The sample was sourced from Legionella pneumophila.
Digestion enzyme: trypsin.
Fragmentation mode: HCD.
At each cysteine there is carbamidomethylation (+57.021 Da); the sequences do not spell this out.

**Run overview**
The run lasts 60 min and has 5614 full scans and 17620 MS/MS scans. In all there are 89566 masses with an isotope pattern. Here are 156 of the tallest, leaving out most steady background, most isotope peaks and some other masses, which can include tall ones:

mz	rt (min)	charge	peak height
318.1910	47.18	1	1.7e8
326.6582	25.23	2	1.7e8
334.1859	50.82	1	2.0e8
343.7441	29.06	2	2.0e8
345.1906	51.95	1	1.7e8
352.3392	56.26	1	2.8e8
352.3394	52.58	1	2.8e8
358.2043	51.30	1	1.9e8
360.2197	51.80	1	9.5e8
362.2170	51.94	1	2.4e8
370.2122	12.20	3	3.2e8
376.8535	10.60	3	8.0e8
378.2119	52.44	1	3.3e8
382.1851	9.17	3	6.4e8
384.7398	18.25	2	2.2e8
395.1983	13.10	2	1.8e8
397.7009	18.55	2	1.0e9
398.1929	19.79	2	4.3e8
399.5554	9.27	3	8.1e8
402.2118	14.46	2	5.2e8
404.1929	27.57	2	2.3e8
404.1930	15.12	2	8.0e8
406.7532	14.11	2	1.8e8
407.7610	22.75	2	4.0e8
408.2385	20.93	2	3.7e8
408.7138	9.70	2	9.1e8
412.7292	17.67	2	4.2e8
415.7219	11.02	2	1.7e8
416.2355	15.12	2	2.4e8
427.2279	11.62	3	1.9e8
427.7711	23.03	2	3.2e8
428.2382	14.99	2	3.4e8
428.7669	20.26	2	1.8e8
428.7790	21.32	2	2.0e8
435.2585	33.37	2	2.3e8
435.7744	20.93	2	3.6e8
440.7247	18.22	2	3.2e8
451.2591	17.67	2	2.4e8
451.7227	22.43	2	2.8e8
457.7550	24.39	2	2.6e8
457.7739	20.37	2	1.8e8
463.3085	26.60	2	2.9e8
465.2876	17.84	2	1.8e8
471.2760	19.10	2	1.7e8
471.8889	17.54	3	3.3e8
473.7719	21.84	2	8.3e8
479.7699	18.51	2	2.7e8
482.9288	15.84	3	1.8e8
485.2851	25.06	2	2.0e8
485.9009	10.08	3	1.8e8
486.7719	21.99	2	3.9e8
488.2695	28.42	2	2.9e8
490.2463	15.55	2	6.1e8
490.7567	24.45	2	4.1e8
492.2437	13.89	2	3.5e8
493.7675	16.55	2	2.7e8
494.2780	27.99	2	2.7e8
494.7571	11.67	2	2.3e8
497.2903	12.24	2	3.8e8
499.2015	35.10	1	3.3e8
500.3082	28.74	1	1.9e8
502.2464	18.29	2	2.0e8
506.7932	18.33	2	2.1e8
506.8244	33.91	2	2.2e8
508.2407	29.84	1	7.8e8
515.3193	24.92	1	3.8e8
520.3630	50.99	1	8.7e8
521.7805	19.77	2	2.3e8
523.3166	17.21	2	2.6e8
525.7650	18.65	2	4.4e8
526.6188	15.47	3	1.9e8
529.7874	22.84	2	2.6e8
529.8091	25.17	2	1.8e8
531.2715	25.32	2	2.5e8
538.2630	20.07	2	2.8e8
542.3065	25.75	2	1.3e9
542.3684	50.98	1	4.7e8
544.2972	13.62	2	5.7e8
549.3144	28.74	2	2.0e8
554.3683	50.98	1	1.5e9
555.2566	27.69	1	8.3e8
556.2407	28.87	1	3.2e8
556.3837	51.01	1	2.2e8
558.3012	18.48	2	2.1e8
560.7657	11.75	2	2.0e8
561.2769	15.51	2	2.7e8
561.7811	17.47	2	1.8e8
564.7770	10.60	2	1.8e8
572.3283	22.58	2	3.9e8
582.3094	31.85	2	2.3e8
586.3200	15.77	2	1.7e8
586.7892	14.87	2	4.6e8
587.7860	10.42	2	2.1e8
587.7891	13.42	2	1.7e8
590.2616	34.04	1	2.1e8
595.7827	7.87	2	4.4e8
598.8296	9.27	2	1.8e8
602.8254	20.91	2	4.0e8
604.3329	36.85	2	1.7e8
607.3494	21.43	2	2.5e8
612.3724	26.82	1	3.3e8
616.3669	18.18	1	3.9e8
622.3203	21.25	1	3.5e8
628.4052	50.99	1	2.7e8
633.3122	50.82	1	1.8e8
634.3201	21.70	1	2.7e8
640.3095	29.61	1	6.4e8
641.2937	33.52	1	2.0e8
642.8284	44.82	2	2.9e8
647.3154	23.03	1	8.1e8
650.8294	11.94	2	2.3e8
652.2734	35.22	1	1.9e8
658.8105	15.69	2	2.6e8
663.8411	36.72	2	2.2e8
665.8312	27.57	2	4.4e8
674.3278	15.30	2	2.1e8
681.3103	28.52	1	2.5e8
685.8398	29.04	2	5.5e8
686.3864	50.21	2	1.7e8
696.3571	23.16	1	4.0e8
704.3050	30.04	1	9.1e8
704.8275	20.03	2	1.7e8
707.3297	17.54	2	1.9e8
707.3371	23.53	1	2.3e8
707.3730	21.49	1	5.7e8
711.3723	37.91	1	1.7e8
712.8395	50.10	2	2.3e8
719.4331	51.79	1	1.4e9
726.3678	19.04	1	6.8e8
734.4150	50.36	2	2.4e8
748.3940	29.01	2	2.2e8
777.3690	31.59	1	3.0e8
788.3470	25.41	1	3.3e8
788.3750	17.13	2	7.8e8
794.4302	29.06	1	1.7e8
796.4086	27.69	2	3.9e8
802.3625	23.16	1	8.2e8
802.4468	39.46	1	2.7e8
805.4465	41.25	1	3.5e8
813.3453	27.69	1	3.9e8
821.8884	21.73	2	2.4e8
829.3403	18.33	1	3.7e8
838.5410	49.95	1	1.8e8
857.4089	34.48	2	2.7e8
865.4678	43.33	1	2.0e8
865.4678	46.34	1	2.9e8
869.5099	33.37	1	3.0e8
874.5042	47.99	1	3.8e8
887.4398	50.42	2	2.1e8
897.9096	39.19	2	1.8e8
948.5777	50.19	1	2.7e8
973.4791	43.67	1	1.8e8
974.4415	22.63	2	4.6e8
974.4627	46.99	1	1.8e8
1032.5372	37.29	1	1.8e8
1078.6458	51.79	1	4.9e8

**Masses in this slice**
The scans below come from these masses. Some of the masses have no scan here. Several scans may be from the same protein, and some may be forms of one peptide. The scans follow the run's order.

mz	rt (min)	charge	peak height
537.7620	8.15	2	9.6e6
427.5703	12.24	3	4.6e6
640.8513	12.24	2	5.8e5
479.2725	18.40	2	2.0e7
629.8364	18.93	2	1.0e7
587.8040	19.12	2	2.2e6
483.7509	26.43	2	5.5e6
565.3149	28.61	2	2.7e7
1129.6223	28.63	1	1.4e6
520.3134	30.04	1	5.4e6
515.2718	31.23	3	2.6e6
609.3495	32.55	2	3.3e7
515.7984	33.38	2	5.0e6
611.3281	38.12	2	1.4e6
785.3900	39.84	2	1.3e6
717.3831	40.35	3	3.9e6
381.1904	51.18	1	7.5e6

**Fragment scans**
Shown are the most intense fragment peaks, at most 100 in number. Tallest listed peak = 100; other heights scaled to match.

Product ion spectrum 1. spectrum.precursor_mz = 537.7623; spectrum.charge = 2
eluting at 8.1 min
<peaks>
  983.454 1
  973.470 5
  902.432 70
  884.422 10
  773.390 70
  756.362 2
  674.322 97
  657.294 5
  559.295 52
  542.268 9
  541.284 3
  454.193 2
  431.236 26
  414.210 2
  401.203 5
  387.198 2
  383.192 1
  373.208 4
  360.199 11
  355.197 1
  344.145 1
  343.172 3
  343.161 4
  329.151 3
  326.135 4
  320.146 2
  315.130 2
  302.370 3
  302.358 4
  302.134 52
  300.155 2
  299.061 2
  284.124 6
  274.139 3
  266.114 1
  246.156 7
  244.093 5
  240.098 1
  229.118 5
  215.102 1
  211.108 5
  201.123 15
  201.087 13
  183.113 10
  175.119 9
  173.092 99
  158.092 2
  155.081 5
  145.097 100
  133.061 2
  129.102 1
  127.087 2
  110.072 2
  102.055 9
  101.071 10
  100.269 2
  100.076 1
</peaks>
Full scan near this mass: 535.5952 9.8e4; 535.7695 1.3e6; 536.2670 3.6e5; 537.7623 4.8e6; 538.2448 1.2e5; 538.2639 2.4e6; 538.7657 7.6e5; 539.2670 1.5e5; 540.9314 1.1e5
Identified fragments:
- y1+ +R, 175.119
- y2+ +A, 246.156
- y3+ +N, 360.199
- y4+ +A, 431.236
- y5+ +Q, 559.295
- y6+ +D, 674.322
- y7+ +V, 773.390
- y7++, 387.198
- y8+ +E, 902.432
- y9+ +A, 973.470
- b2+ +TA, 173.092
- b3+ +E, 302.134
- b4+ +V, 401.203
- y1-NH3+, 158.092
- y3-NH3+, 343.172
- y4-NH3+, 414.210
- y5-NH3+, 542.268
- y6-NH3+, 657.294
- y6-NH3++, 329.151
- y7-NH3+, 756.362
- y8-H2O+, 884.422
- b2-H2O+, 155.081
- b3-H2O+, 284.124
- b4-H2O+, 383.192
- a2+, 145.097
- a3+, 274.139
- a4+, 373.208
- internal AE, 201.087
- internal EV-CO, 201.123
- internal EV-H2O, 211.108
- internal VD, 215.102
- internal EV, 229.118
- internal DQ, 244.093
- internal AEV, 300.155
- internal DQA, 315.130
- internal EVD-H2O, 326.135
- internal VDQ, 343.161
- internal EVD, 344.145
- imm(Q), 101.071
- imm(E), 102.055
Proposed sequence: TAEVDQANAR (confident)
From: Agglutination protein (tolC, Q5ZXA5)

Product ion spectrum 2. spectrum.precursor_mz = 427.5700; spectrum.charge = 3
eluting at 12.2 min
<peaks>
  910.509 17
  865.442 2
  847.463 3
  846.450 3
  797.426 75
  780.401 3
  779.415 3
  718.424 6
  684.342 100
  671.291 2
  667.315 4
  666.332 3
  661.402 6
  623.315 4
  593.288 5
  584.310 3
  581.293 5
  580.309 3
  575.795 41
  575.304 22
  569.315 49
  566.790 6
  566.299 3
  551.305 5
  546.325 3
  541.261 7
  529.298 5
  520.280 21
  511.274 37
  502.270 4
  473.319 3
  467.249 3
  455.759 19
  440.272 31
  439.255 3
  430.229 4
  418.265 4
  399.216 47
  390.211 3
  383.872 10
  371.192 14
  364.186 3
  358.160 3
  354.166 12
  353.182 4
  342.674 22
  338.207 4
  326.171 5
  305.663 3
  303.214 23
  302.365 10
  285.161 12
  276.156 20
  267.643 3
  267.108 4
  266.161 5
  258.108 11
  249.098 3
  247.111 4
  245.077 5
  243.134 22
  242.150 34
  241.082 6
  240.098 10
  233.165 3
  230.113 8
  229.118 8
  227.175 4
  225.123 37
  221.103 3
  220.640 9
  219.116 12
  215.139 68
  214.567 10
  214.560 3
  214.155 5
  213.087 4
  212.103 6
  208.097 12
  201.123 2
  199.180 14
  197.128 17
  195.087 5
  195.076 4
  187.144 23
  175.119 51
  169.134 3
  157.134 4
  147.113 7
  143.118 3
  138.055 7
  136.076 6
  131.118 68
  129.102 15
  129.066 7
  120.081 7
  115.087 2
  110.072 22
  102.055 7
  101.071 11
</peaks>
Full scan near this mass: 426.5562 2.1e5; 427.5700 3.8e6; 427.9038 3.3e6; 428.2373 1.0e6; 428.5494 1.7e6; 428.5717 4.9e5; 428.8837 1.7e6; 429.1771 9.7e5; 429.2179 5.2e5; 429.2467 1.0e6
Identified fragments:
- y1+ +R, 175.119
- y2+ +K, 303.214
- y3+ +H, 440.272
- y3++, 220.640
- y4+ +E, 569.315
- y4++, 285.161
- y5+ +D, 684.342
- y5++, 342.674
- y6+ +I, 797.426
- y6++, 399.216
- y7+ +I, 910.509
- y7++, 455.759
- y8++ +E, 520.280
- y9++ +Q, 584.310
- b2+ +LQ, 242.150
- b3+ +E, 371.192
- y4-H2O+, 551.305
- y4-H2O++, 276.156
- y5-H2O+, 666.332
- y5-NH3+, 667.315
- y6-H2O+, 779.415
- y6-NH3+, 780.401
- y6-H2O++, 390.211
- y8-H2O++, 511.274
- y9-H2O++, 575.304
- y9-NH3++, 575.795
- b2-NH3+, 225.123
- b3-H2O+, 353.182
- b3-NH3+, 354.166
- b4-NH3+, 467.249
- a2+, 214.155
- internal II-CO, 199.180
- internal ID-CO, 201.123
- internal EI-CO, 215.139
- internal II, 227.175
- internal ID, 229.118
- internal QE-CO, 230.113
- internal QE-H2O, 240.098
- internal EI, 243.134
- internal DE, 245.077
- internal EH-H2O, 249.098
- internal QE, 258.108
- internal HK, 266.161
- internal EH, 267.108
- internal IDE, 358.160
- imm(Q), 101.071
- imm(E), 102.055
- imm(H), 110.072
Proposed sequence: LQEIIDEHKR (confident)
From: Lpg1751 family Dot/Icm T4SS effector (O6C86_08105, A0AAP3HE54)

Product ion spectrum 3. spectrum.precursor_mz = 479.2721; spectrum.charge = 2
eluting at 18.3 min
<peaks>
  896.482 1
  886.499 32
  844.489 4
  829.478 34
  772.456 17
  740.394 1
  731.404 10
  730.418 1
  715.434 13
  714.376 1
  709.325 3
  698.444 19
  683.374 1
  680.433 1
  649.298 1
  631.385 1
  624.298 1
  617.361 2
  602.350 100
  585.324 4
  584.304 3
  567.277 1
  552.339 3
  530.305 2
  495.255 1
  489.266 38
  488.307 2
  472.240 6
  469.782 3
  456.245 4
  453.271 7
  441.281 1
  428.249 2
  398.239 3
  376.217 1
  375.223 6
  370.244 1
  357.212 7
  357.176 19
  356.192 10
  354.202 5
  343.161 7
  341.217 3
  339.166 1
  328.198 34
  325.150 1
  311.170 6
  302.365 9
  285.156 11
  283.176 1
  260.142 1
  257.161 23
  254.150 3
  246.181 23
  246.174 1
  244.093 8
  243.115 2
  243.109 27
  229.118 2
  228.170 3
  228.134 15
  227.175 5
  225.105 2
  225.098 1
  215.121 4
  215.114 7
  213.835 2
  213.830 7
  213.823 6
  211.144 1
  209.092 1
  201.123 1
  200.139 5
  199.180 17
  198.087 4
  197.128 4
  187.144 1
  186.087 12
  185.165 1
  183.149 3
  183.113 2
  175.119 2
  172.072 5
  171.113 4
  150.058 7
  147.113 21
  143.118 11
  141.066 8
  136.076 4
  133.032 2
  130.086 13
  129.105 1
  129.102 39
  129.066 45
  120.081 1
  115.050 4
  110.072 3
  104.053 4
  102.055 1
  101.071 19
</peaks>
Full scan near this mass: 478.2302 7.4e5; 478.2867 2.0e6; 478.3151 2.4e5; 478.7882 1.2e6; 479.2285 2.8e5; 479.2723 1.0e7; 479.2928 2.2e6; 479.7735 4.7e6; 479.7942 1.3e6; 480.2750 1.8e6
Identified fragments:
- y1+ +K, 147.113
- y2+ +V, 246.181
- y3+ +E, 375.223
- y4+ +N, 489.266
- y5+ +I, 602.350
- y6+ +I, 715.434
- y7+ +G, 772.456
- y8+ +G, 829.478
- y9+ +G, 886.499
- b2+ +AG, 129.066
- b3+ +G, 186.087
- b4+ +G, 243.109
- b5+ +I, 356.192
- y1-H2O+, 129.102
- y1-NH3+, 130.086
- y2-H2O+, 228.170
- y3-H2O+, 357.212
- y4-NH3+, 472.240
- y5-NH3+, 585.324
- b4-H2O+, 225.098
- a2+, 101.071
- a4+, 215.114
- a5+, 328.198
- internal GG, 115.050
- internal GI-CO, 143.118
- internal GI, 171.113
- internal GGG, 172.072
- internal II-CO, 199.180
- internal IN-CO, 200.139
- internal EV-CO, 201.123
- internal II, 227.175
- internal IN, 228.134
- internal EV, 229.118
- internal NE, 244.093
- internal GGGI, 285.156
- internal NEV-H2O, 325.150
- internal INE-H2O, 339.166
- internal IIN, 341.217
- internal NEV, 343.161
- internal INE, 357.176
- internal GIIN, 398.239
- internal INEV, 456.245
- imm(E), 102.055
Proposed sequence: AGGGIINEVK (confident)
From: Agglutination protein (tolC, Q5ZXA5)

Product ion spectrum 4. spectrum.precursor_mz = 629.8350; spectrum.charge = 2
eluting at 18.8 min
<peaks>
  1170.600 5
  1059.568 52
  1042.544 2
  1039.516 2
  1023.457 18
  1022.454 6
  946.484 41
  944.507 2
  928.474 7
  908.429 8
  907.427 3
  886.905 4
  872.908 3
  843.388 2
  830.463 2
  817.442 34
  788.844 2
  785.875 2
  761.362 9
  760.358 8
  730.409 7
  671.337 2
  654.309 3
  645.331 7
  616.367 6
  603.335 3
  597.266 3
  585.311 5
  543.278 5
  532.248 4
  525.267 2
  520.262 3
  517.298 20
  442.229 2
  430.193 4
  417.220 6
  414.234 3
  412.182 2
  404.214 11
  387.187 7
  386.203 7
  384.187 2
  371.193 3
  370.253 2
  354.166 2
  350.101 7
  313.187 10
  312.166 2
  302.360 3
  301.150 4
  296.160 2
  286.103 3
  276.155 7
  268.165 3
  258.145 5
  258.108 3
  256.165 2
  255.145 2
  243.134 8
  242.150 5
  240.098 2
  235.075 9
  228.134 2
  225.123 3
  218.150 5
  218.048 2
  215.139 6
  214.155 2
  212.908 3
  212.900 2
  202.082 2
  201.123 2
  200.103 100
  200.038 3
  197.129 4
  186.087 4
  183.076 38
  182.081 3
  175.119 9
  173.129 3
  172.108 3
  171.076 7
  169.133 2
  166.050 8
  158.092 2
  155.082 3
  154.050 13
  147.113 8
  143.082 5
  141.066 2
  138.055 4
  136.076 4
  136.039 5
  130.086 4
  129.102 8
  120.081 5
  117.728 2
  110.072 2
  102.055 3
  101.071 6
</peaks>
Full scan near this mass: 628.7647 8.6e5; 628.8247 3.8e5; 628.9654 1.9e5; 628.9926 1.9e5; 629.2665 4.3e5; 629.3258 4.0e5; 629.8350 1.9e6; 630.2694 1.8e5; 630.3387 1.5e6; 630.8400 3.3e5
Identified fragments:
- y1+ +K, 147.113
- y2+ +E, 276.155
- y3+ +Q, 404.214
- y4+ +L, 517.298
- y5+ +V, 616.367
- y6+ +N, 730.409
- y7+ +S, 817.442
- y8+ +E, 946.484
- y9+ +I, 1059.568
- b2+ +AQ, 200.103
- b3+ +I, 313.187
- b4+ +E, 442.229
- y1-H2O+, 129.102
- y1-NH3+, 130.086
- y2-H2O+, 258.145
- y3-H2O+, 386.203
- y3-NH3+, 387.187
- y8-H2O+, 928.474
- y9-NH3+, 1042.544
- y10-NH3+, 1170.600
- y10-H2O++, 585.311
- b2-NH3+, 183.076
- b3-NH3+, 296.160
- a2+, 172.108
- a4+, 414.234
- internal SN, 202.082
- internal QI-CO, 214.155
- internal IE-CO, 215.139
- internal IE-H2O, 225.123
- internal QE-H2O, 240.098
- internal QI, 242.150
- internal IE, 243.134
- internal QE, 258.108
- internal SNV, 301.150
- internal QIE, 371.193
- internal ESNV, 430.193
- imm(Q), 101.071
- imm(E), 102.055
Proposed sequence: AQIESNVLQEK (confident)
From: Lpg1751 family Dot/Icm T4SS effector (O6C86_08105, A0AAP3HE54)

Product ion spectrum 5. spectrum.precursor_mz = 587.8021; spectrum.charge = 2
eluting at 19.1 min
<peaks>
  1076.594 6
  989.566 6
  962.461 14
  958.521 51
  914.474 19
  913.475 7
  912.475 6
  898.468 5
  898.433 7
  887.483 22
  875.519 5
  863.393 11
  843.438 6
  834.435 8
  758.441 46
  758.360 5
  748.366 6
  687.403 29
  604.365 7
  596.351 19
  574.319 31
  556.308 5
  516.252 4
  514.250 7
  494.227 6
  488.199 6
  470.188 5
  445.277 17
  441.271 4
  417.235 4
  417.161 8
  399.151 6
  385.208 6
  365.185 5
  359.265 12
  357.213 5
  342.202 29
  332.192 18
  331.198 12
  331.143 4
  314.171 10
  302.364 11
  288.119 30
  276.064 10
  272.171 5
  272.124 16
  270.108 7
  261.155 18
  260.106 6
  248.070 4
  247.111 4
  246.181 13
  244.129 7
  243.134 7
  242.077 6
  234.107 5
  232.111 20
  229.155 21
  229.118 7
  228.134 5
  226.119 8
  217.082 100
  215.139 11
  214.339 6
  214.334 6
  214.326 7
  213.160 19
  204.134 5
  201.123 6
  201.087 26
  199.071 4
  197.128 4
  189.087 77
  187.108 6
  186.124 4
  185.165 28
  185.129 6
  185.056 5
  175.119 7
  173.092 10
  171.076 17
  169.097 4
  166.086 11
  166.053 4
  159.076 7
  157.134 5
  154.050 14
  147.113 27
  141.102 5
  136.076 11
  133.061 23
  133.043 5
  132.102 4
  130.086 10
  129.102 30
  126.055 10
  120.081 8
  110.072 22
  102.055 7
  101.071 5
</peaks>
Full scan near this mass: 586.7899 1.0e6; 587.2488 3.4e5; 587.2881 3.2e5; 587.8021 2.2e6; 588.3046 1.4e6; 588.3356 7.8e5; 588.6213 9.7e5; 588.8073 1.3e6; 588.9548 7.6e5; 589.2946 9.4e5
Identified fragments:
- y1+ +K, 147.113
- y2+ +N, 261.155
- y3+ +A, 332.192
- y4+ +L, 445.277
- y5+ +E, 574.319
- y6+ +I, 687.403
- y7+ +A, 758.441
- y8+ +E, 887.483
- y9+ +A, 958.521
- b2+ +SE, 217.082
- b3+ +A, 288.119
- b4+ +E, 417.161
- b5+ +A, 488.199
- y1-H2O+, 129.102
- y1-NH3+, 130.086
- y2-NH3+, 244.129
- y5-H2O+, 556.308
- b2-H2O+, 199.071
- b3-H2O+, 270.108
- b4-H2O+, 399.151
- b5-H2O+, 470.188
- a2+, 189.087
- internal AI-CO, 157.134
- internal EA-CO, 173.092
- internal AI, 185.129
- internal EA, 201.087
- internal IE-CO, 215.139
- internal IE, 243.134
- internal AEA, 272.124
- internal EAI, 314.171
- internal AEAI, 385.208
- imm(E), 102.055
Proposed sequence: SEAEAIELANK (confident)
From: Carbamoyl phosphate synthase large chain (carB, A0AAN5KRW8)
Another precursor seems to contribute: VSNGTLSGTIVK, charge 2, m/z 588.34; its peaks: b2+ 187.108, y2+ 246.181, y3+ 359.265, y6+ 604.365, y9+ 875.519, y10+ 989.566, y11+ 1076.594

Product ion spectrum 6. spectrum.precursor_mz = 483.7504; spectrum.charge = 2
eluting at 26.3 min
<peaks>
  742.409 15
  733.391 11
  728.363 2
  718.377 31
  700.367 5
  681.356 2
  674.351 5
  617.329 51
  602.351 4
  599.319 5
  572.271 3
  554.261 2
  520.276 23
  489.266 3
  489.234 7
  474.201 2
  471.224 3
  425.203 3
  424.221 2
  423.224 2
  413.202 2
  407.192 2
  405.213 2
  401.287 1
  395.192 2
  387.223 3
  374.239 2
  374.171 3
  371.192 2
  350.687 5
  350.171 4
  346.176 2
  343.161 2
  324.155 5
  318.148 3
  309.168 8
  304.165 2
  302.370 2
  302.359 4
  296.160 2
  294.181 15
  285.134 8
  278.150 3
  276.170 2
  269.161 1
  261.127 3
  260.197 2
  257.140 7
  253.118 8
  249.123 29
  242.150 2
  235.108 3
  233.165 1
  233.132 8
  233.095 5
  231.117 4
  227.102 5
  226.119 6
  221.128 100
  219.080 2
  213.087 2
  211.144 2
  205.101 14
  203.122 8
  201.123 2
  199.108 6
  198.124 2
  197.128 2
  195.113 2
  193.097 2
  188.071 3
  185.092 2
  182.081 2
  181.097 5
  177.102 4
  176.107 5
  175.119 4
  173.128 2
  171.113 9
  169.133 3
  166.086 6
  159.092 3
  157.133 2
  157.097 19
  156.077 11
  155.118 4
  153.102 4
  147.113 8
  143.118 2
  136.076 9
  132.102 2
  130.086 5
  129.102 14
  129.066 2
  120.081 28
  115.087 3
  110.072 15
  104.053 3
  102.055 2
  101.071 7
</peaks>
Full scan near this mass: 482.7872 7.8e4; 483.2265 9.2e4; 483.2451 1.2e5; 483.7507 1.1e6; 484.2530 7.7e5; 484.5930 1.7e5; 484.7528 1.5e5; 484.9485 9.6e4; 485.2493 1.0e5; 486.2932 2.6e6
Identified fragments:
- y1+ +K, 147.113
- y2+ +F, 294.181
- y3+ +E, 423.224
- y4+ +P, 520.276
- y5+ +P, 617.329
- y5++, 309.168
- y6+ +T, 718.377
- b2+ +TF, 249.123
- b3+ +T, 350.171
- y1-H2O+, 129.102
- y1-NH3+, 130.086
- y2-H2O+, 276.170
- y3-H2O+, 405.213
- y5-H2O+, 599.319
- y6-H2O+, 700.367
- y6-H2O++, 350.687
- y7-H2O++, 424.221
- a2+, 221.128
- internal TP-CO, 171.113
- internal TP-H2O, 181.097
- internal PP, 195.113
- internal TP, 199.108
- internal PE, 227.102
- internal TPP-H2O, 278.150
- internal TPP, 296.160
- internal PPE, 324.155
- internal FTP, 346.176
- internal PEF, 374.171
- internal TPPE, 425.203
- internal PPEF, 471.224
- imm(E), 102.055
- imm(F), 120.081
Proposed sequence: TFTPPEFK (confident)
From: Lpg1751 family Dot/Icm T4SS effector (O6C86_08105, A0AAP3HE54)

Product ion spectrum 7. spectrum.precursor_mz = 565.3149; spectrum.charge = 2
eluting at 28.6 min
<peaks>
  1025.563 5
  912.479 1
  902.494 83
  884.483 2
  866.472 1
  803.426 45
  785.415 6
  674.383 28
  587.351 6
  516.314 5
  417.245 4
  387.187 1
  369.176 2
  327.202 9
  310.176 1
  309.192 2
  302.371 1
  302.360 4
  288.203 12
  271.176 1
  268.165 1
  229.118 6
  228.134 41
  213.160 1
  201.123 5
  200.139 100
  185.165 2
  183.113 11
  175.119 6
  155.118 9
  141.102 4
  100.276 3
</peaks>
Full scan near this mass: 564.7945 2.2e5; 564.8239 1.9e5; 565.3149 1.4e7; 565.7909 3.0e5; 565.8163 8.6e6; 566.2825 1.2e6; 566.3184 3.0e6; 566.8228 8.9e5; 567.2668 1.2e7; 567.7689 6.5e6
Identified fragments:
- y1+ +R, 175.119
- y2+ +L, 288.203
- y3+ +E, 417.245
- y4+ +V, 516.314
- y5+ +A, 587.351
- y6+ +S, 674.383
- y7+ +E, 803.426
- y8+ +V, 902.494
- b2+ +NI, 228.134
- b3+ +V, 327.202
- y2-NH3+, 271.176
- y7-H2O+, 785.415
- y8-H2O+, 884.483
- b3-H2O+, 309.192
- b3-NH3+, 310.176
- a2+, 200.139
- internal IV-CO, 185.165
- internal VE-CO, 201.123
- internal IV, 213.160
- internal VE, 229.118
- internal VESA, 387.187
Proposed sequence: NIVESAVELR (confident)
From: Agglutination protein (tolC, Q5ZXA5)

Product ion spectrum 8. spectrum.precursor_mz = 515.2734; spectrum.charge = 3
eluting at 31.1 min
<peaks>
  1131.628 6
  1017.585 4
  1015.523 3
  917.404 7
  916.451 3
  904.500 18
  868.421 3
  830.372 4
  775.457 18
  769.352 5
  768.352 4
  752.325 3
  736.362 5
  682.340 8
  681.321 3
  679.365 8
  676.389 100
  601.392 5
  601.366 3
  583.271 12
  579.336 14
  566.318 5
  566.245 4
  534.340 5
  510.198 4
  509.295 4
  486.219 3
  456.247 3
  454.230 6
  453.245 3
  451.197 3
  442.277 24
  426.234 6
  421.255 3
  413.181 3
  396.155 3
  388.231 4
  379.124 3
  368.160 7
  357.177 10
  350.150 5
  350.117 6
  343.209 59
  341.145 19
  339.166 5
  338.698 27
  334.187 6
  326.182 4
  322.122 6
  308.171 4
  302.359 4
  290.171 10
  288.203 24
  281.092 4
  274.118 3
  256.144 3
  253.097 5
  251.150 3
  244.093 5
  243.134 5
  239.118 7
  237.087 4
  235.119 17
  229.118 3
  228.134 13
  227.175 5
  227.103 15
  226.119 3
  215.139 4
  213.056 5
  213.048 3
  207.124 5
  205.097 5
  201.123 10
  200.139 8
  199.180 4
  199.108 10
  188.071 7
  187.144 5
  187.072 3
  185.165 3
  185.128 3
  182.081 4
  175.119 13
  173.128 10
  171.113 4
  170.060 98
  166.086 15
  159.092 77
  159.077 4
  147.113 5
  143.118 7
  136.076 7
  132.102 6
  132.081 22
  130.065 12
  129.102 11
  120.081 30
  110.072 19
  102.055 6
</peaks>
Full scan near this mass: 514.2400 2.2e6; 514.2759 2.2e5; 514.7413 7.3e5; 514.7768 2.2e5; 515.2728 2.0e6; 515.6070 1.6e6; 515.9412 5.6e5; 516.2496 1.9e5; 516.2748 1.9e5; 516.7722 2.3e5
Identified fragments:
- y1+ +R, 175.119
- y3+ +PA, 343.209
- y4+ +V, 442.277
- y5+ +H, 579.336
- y5++, 290.171
- y6+ +P, 676.389
- y6++, 338.698
- y7+ +V, 775.457
- y7++, 388.231
- y8+ +Q[+0.9840], 904.500
- y9+ +L, 1017.585
- y9++, 509.295
- y10+ +N, 1131.628
- y10++, 566.318
- y12++ +PE, 679.365
- y12+++, 453.245
- b3+ +WPE, 413.181
- b6+ +NLQ[+0.9840], 769.352
- b7+ +V, 868.421
- y3-NH3+, 326.182
- b4-NH3+, 510.198
- b6-NH3+, 752.325
- a2+, 256.144
- internal PE-CO, 199.108
- internal NL-CO, 200.139
- internal Q[+0.9840]V-CO, 201.123
- internal PH-CO, 207.124
- internal LQ[+0.9840]-CO, 215.139
- internal PE, 227.103
- internal NL, 228.134
- internal Q[+0.9840]V, 229.118
- internal PH, 235.119
- internal LQ[+0.9840], 243.134
- internal EN, 244.093
- internal VPH, 334.187
- internal ENL-H2O, 339.166
- internal PEN, 341.145
- internal ENL, 357.177
- internal PENL, 454.230
- internal NLQ[+0.9840]V, 456.247
- internal ENLQ[+0.9840], 486.219
- internal PENLQ[+0.9840], 583.271
- internal PENLQ[+0.9840]V, 682.340
- imm(E), 102.055
- imm(H), 110.072
- imm(W), 159.092
Proposed sequence: WPENLQ[+0.9840]VPHVPAR (confident)
From: Agglutination protein (tolC, Q5ZXA5)

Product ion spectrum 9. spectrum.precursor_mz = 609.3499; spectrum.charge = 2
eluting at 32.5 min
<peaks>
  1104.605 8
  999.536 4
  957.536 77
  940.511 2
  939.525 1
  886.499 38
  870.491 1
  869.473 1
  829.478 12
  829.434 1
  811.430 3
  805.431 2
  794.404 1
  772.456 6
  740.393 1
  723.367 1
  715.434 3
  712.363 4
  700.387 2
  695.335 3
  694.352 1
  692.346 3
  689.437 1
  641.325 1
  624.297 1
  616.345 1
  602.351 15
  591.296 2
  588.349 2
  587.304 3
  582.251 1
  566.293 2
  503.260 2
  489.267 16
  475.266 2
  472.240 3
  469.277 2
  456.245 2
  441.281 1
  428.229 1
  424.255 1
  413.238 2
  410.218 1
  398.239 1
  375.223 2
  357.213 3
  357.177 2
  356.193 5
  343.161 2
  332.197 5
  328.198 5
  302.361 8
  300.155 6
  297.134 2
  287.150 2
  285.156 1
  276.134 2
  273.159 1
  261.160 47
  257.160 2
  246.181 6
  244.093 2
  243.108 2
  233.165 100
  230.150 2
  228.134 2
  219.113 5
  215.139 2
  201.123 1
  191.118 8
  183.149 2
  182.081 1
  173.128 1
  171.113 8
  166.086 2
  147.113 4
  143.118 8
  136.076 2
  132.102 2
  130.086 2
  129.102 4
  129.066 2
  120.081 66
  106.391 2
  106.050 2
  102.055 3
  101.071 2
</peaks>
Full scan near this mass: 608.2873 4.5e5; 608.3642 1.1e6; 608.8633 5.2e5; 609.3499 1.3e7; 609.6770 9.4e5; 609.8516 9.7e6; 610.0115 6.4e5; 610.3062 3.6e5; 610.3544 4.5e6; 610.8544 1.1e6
Relative to scan 3, this peptide measures about 260.16 Da heavier. Recurring here: that scan's y2+, y3+, y4+, y5+, y6+, y7+, y8+ and y9+. Moved by the same mass: that scan's b4+ to 503.260 (b6+ here), b5+ to 616.345 (b7+ here).
Identified fragments:
- y1+ +K, 147.113
- y2+ +V, 246.181
- y3+ +E, 375.223
- y4+ +N, 489.267
- y5+ +I, 602.351
- y6+ +I, 715.434
- y7+ +G, 772.456
- y8+ +G, 829.478
- y9+ +G, 886.499
- y10+ +A, 957.536
- y11+ +F, 1104.605
- b2+ +LF, 261.160
- b3+ +A, 332.197
- b6+ +GGG, 503.260
- b7+ +I, 616.345
- y1-H2O+, 129.102
- y1-NH3+, 130.086
- y3-H2O+, 357.213
- y4-NH3+, 472.240
- y9-NH3+, 869.473
- y10-H2O+, 939.525
- y10-NH3+, 940.511
- b5-H2O+, 428.229
- a2+, 233.165
- a6+, 475.266
- a7+, 588.349
- internal AG-CO, 101.071
- internal AG, 129.066
- internal FA-CO, 191.118
- internal FA, 219.113
- internal IN, 228.134
- internal AGGG, 243.108
- internal NE, 244.093
- internal FAG, 276.134
- internal GGGI, 285.156
- internal NEV, 343.161
- internal INE, 357.177
- internal GIIN, 398.239
- internal INEV, 456.245
- imm(E), 102.055
- imm(F), 120.081
Proposed sequence: LFAGGGIINEVK (confident)
From: Agglutination protein (tolC, Q5ZXA5)
Another precursor seems to contribute: GLELITKDELS, charge 2, m/z 609.34; its peaks: y1+ 106.050, b2+ 171.113, b3+ 300.155, b4+ 413.238, y5+ 591.296, y6+ 692.346, y7+ 805.431, b8+ 870.491, b9+ 999.536

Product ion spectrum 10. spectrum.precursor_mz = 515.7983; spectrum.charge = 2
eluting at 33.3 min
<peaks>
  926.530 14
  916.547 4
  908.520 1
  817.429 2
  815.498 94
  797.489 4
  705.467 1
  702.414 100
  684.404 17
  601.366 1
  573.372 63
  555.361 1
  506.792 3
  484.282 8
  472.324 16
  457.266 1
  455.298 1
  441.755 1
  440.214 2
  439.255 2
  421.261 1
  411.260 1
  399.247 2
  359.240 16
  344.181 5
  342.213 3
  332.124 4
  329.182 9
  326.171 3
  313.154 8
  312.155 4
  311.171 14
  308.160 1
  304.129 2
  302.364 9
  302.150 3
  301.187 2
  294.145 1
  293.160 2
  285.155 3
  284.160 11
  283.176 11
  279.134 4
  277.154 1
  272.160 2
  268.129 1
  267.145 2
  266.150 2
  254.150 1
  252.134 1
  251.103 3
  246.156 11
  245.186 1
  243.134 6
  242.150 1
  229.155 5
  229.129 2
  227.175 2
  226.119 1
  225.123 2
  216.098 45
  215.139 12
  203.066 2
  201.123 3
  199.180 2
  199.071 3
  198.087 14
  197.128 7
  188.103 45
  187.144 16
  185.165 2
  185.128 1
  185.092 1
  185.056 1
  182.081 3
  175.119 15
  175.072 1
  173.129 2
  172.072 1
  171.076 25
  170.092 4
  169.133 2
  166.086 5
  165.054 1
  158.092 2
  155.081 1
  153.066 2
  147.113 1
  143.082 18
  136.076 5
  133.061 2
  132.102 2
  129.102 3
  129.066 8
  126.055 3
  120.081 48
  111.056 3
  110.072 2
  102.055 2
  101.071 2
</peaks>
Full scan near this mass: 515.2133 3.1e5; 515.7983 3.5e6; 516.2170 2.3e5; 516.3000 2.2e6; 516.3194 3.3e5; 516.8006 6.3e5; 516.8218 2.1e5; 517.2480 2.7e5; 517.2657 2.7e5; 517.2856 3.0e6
Identified fragments:
- y1+ +R, 175.119
- y2+ +A, 246.156
- y3+ +L, 359.240
- y4+ +L, 472.324
- y5+ +T, 573.372
- y6+ +E, 702.414
- y7+ +L, 815.498
- y8+ +T, 916.547
- b2+ +NT, 216.098
- b3+ +L, 329.182
- y1-NH3+, 158.092
- y2-NH3+, 229.129
- y3-NH3+, 342.213
- y4-NH3+, 455.298
- y5-H2O+, 555.361
- y6-H2O+, 684.404
- y7-H2O+, 797.489
- y7-H2O++, 399.247
- b2-H2O+, 198.087
- b2-NH3+, 199.071
- b3-H2O+, 311.171
- b3-NH3+, 312.155
- b4-H2O+, 440.214
- a2+, 188.103
- a3+, 301.187
- precursor-H2O++, 506.792
- internal LA, 185.128
- internal TL-CO, 187.144
- internal TL-H2O, 197.128
- internal LL-CO, 199.180
- internal TL, 215.139
- internal LE-H2O, 225.123
- internal LL, 227.175
- internal LE, 243.134
- internal TLE-H2O, 326.171
- internal TLE, 344.181
- internal LETL, 457.266
- imm(E), 102.055
Proposed sequence: NTLETLLAR (confident)
From: Lpg1751 family Dot/Icm T4SS effector (O6C86_08105, A0AAP3HE54)

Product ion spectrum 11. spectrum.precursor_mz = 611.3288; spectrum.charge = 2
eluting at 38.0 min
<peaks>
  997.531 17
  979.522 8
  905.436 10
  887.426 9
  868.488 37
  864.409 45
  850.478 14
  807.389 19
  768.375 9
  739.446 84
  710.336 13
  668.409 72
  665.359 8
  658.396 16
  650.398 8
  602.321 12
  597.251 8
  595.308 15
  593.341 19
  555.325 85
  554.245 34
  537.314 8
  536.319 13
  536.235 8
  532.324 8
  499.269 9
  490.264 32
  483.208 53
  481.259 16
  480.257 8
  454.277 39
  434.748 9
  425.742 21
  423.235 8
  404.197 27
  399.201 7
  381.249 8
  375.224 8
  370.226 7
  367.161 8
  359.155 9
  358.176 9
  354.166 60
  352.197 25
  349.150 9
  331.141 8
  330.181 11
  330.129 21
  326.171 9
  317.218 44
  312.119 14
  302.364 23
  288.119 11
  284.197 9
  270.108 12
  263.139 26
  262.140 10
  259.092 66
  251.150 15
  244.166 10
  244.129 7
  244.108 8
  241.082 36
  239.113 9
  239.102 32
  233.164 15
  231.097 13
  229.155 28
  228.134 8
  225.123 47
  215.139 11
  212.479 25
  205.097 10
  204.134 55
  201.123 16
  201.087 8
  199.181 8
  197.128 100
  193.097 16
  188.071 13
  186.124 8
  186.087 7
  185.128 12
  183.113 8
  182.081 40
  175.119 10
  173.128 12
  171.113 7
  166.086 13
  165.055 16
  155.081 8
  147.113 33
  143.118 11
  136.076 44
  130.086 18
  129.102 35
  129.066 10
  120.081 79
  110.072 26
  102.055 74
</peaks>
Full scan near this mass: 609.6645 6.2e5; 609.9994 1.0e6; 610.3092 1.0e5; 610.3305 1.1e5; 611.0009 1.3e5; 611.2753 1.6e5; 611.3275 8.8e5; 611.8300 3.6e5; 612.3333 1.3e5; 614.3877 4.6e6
Identified fragments:
- y1+ +K, 147.113
- y2+ +G, 204.134
- y3+ +L, 317.218
- y4+ +H, 454.277
- y5+ +T, 555.325
- y6+ +L, 668.409
- y7+ +A, 739.446
- y7++, 370.226
- y8+ +E, 868.488
- y8++, 434.748
- y9+ +E, 997.531
- y9++, 499.269
- b2+ +[-17.0265]-QI, 225.123
- b3+ +E, 354.166
- b4+ +E, 483.208
- b5+ +A, 554.245
- b7+ +LT, 768.375
- b8+ +H, 905.436
- y1-H2O+, 129.102
- y1-NH3+, 130.086
- y2-H2O+, 186.124
- y5-H2O+, 537.314
- y6-H2O+, 650.398
- y8-H2O+, 850.478
- y8-H2O++, 425.742
- y9-H2O+, 979.522
- y9-H2O++, 490.264
- b5-H2O+, 536.235
- b8-H2O+, 887.426
- a2+, 197.128
- a3+, 326.171
- precursor-H2O++, 602.321
- internal LG-CO, 143.118
- internal LG, 171.113
- internal AL, 185.128
- internal EA, 201.087
- internal LT, 215.139
- internal EE-CO, 231.097
- internal TH, 239.113
- internal EE-H2O, 241.082
- internal HL, 251.150
- internal EE, 259.092
- internal EEA-H2O, 312.119
- internal EEA, 330.129
- internal LTH, 352.197
- internal ALTH, 423.235
- imm(E), 102.055
- imm(H), 110.072
Proposed sequence: [-17.0265]-QIEEALTHLGK (confident)
From: Lpg1751 family Dot/Icm T4SS effector (O6C86_08105, A0AAP3HE54)

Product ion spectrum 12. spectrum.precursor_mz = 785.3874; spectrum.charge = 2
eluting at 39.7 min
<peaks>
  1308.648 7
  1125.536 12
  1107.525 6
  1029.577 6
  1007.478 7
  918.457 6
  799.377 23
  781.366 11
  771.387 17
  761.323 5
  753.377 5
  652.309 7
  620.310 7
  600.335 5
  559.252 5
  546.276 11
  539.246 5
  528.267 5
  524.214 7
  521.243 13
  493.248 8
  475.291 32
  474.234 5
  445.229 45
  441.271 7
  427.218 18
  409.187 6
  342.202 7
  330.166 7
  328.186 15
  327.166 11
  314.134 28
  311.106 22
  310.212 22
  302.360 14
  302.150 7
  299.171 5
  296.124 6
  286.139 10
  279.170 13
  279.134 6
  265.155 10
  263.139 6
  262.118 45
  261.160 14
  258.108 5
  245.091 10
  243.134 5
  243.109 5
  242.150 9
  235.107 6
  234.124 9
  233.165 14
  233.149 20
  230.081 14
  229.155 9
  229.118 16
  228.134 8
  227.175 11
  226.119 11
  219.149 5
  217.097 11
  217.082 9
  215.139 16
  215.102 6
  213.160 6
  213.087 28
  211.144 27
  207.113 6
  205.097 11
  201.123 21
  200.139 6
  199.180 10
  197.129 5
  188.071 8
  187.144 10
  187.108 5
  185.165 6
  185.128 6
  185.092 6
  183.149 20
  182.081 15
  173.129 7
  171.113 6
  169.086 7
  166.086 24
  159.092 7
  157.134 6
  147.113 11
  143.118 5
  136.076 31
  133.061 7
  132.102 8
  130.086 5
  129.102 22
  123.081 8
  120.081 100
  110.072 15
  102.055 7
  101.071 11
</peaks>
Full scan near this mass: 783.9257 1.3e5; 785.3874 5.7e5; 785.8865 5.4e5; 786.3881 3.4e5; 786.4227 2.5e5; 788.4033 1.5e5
Identified fragments:
- y1+ +L, 132.102
- y2+ +T, 233.149
- y4+ +PD, 445.229
- y5+ +T, 546.276
- y7+ +PQ, 771.387
- y8+ +F, 918.457
- y11+ +FDK, 1308.648
- b2+ +FN, 262.118
- b3+ +F, 409.187
- b4+ +D, 524.214
- b5+ +K, 652.309
- b6+ +F, 799.377
- b9+ +PQT, 1125.536
- y2-H2O+, 215.139
- y3-H2O+, 330.166
- y4-H2O+, 427.218
- y5-H2O+, 528.267
- y7-H2O+, 753.377
- b2-NH3+, 245.091
- b6-H2O+, 781.366
- b9-H2O+, 1107.525
- a2+, 234.124
- internal TPD-H2O, 296.124
- internal TPD, 314.134
- internal PQT, 327.166
- internal FPQT, 474.234
- internal PQTPD, 539.246
- imm(Q), 101.071
- imm(F), 120.081
Proposed sequence: FNFDKFPQTPDTL (confident)
From: Carbamoyl phosphate synthase large chain (carB, A0AAN5KRW8)

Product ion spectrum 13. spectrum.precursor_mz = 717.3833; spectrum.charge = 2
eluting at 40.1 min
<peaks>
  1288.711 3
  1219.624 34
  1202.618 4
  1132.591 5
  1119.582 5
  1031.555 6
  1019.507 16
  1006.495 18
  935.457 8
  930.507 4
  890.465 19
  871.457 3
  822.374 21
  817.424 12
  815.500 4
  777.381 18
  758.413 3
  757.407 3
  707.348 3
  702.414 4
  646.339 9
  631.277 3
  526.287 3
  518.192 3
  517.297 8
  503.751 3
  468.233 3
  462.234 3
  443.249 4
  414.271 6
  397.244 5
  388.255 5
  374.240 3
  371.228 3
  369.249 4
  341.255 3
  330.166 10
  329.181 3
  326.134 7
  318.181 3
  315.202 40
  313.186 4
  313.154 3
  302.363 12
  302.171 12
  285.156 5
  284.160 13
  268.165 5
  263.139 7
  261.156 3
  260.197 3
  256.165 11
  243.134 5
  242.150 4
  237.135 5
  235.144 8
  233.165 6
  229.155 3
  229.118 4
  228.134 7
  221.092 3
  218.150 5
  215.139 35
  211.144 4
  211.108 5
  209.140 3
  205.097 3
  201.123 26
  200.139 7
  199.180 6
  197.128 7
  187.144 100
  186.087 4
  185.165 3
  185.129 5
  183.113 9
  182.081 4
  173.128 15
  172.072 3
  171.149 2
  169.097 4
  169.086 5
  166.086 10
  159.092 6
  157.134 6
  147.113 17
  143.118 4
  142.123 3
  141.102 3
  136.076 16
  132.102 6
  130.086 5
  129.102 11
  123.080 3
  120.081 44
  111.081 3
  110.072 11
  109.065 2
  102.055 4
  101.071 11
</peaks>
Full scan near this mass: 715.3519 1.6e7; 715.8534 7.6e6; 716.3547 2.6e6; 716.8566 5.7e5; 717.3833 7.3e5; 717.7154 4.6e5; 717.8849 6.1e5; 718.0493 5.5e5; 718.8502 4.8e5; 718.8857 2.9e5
Identified fragments:
- y1+ +K, 147.113
- y2+ +I, 260.197
- y3+ +Q, 388.255
- y4+ +E, 517.297
- y5+ +E, 646.339
- y6+ +M, 777.381
- y7+ +L, 890.465
- y8+ +E, 1019.507
- y9+ +L, 1132.591
- y10+ +S, 1219.624
- b2+ +TI, 215.139
- b3+ +S, 302.171
- y1-H2O+, 129.102
- y1-NH3+, 130.086
- y3-NH3+, 371.228
- b2-H2O+, 197.128
- b3-H2O+, 284.160
- b4-H2O+, 397.244
- b5-H2O+, 526.287
- a2+, 187.144
- internal SLE, 330.166
- internal ISLE, 443.249
- internal MEEQ, 518.192
- imm(Q), 101.071
- imm(E), 102.055
Proposed sequence: TISLELMEEQIK (confident)
From: Lpg1751 family Dot/Icm T4SS effector (O6C86_08105, A0AAP3HE54)

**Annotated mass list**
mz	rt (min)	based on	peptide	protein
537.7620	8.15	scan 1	TAEVDQANAR	tolC
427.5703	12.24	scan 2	LQEIIDEHKR	Lpg1751 family Dot/Icm T4SS effector (A0AAP3HE54)
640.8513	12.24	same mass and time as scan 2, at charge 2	LQEIIDEHKR	Lpg1751 family Dot/Icm T4SS effector (A0AAP3HE54)
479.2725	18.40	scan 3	AGGGIINEVK	tolC
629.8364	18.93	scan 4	AQIESNVLQEK	Lpg1751 family Dot/Icm T4SS effector (A0AAP3HE54)
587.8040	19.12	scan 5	SEAEAIELANK	carB
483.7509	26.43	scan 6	TFTPPEFK	Lpg1751 family Dot/Icm T4SS effector (A0AAP3HE54)
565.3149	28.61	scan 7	NIVESAVELR	tolC
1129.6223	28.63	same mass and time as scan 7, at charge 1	NIVESAVELR	tolC
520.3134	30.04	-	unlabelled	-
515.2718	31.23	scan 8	WPENLQ[+0.9840]VPHVPAR	tolC
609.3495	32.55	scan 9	LFAGGGIINEVK	tolC
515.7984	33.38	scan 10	NTLETLLAR	Lpg1751 family Dot/Icm T4SS effector (A0AAP3HE54)
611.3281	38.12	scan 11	[-17.0265]-QIEEALTHLGK	Lpg1751 family Dot/Icm T4SS effector (A0AAP3HE54)
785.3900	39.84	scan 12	FNFDKFPQTPDTL	carB
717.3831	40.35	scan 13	TISLELMEEQIK	Lpg1751 family Dot/Icm T4SS effector (A0AAP3HE54)
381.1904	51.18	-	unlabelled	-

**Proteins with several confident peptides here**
- Scans 1, 3, 7, 8 and 9: 5 peptides of Agglutination protein (tolC, Q5ZXA5). These scans cover residues 88-97, 100-111, 177-186 and 215-227 of its 574 residues.
- Scans 2, 4, 6, 10, 11 and 13: 6 peptides of Lpg1751 family Dot/Icm T4SS effector (O6C86_08105, A0AAP3HE54). These scans cover residues 2-9, 49-57, 215-224, 252-262 and 273-295 of its 437 residues.
- Scans 5 and 12: 2 peptides of Carbamoyl phosphate synthase large chain (carB, A0AAN5KRW8). These scans cover residues 362-374 and 694-704 of its 1067 residues.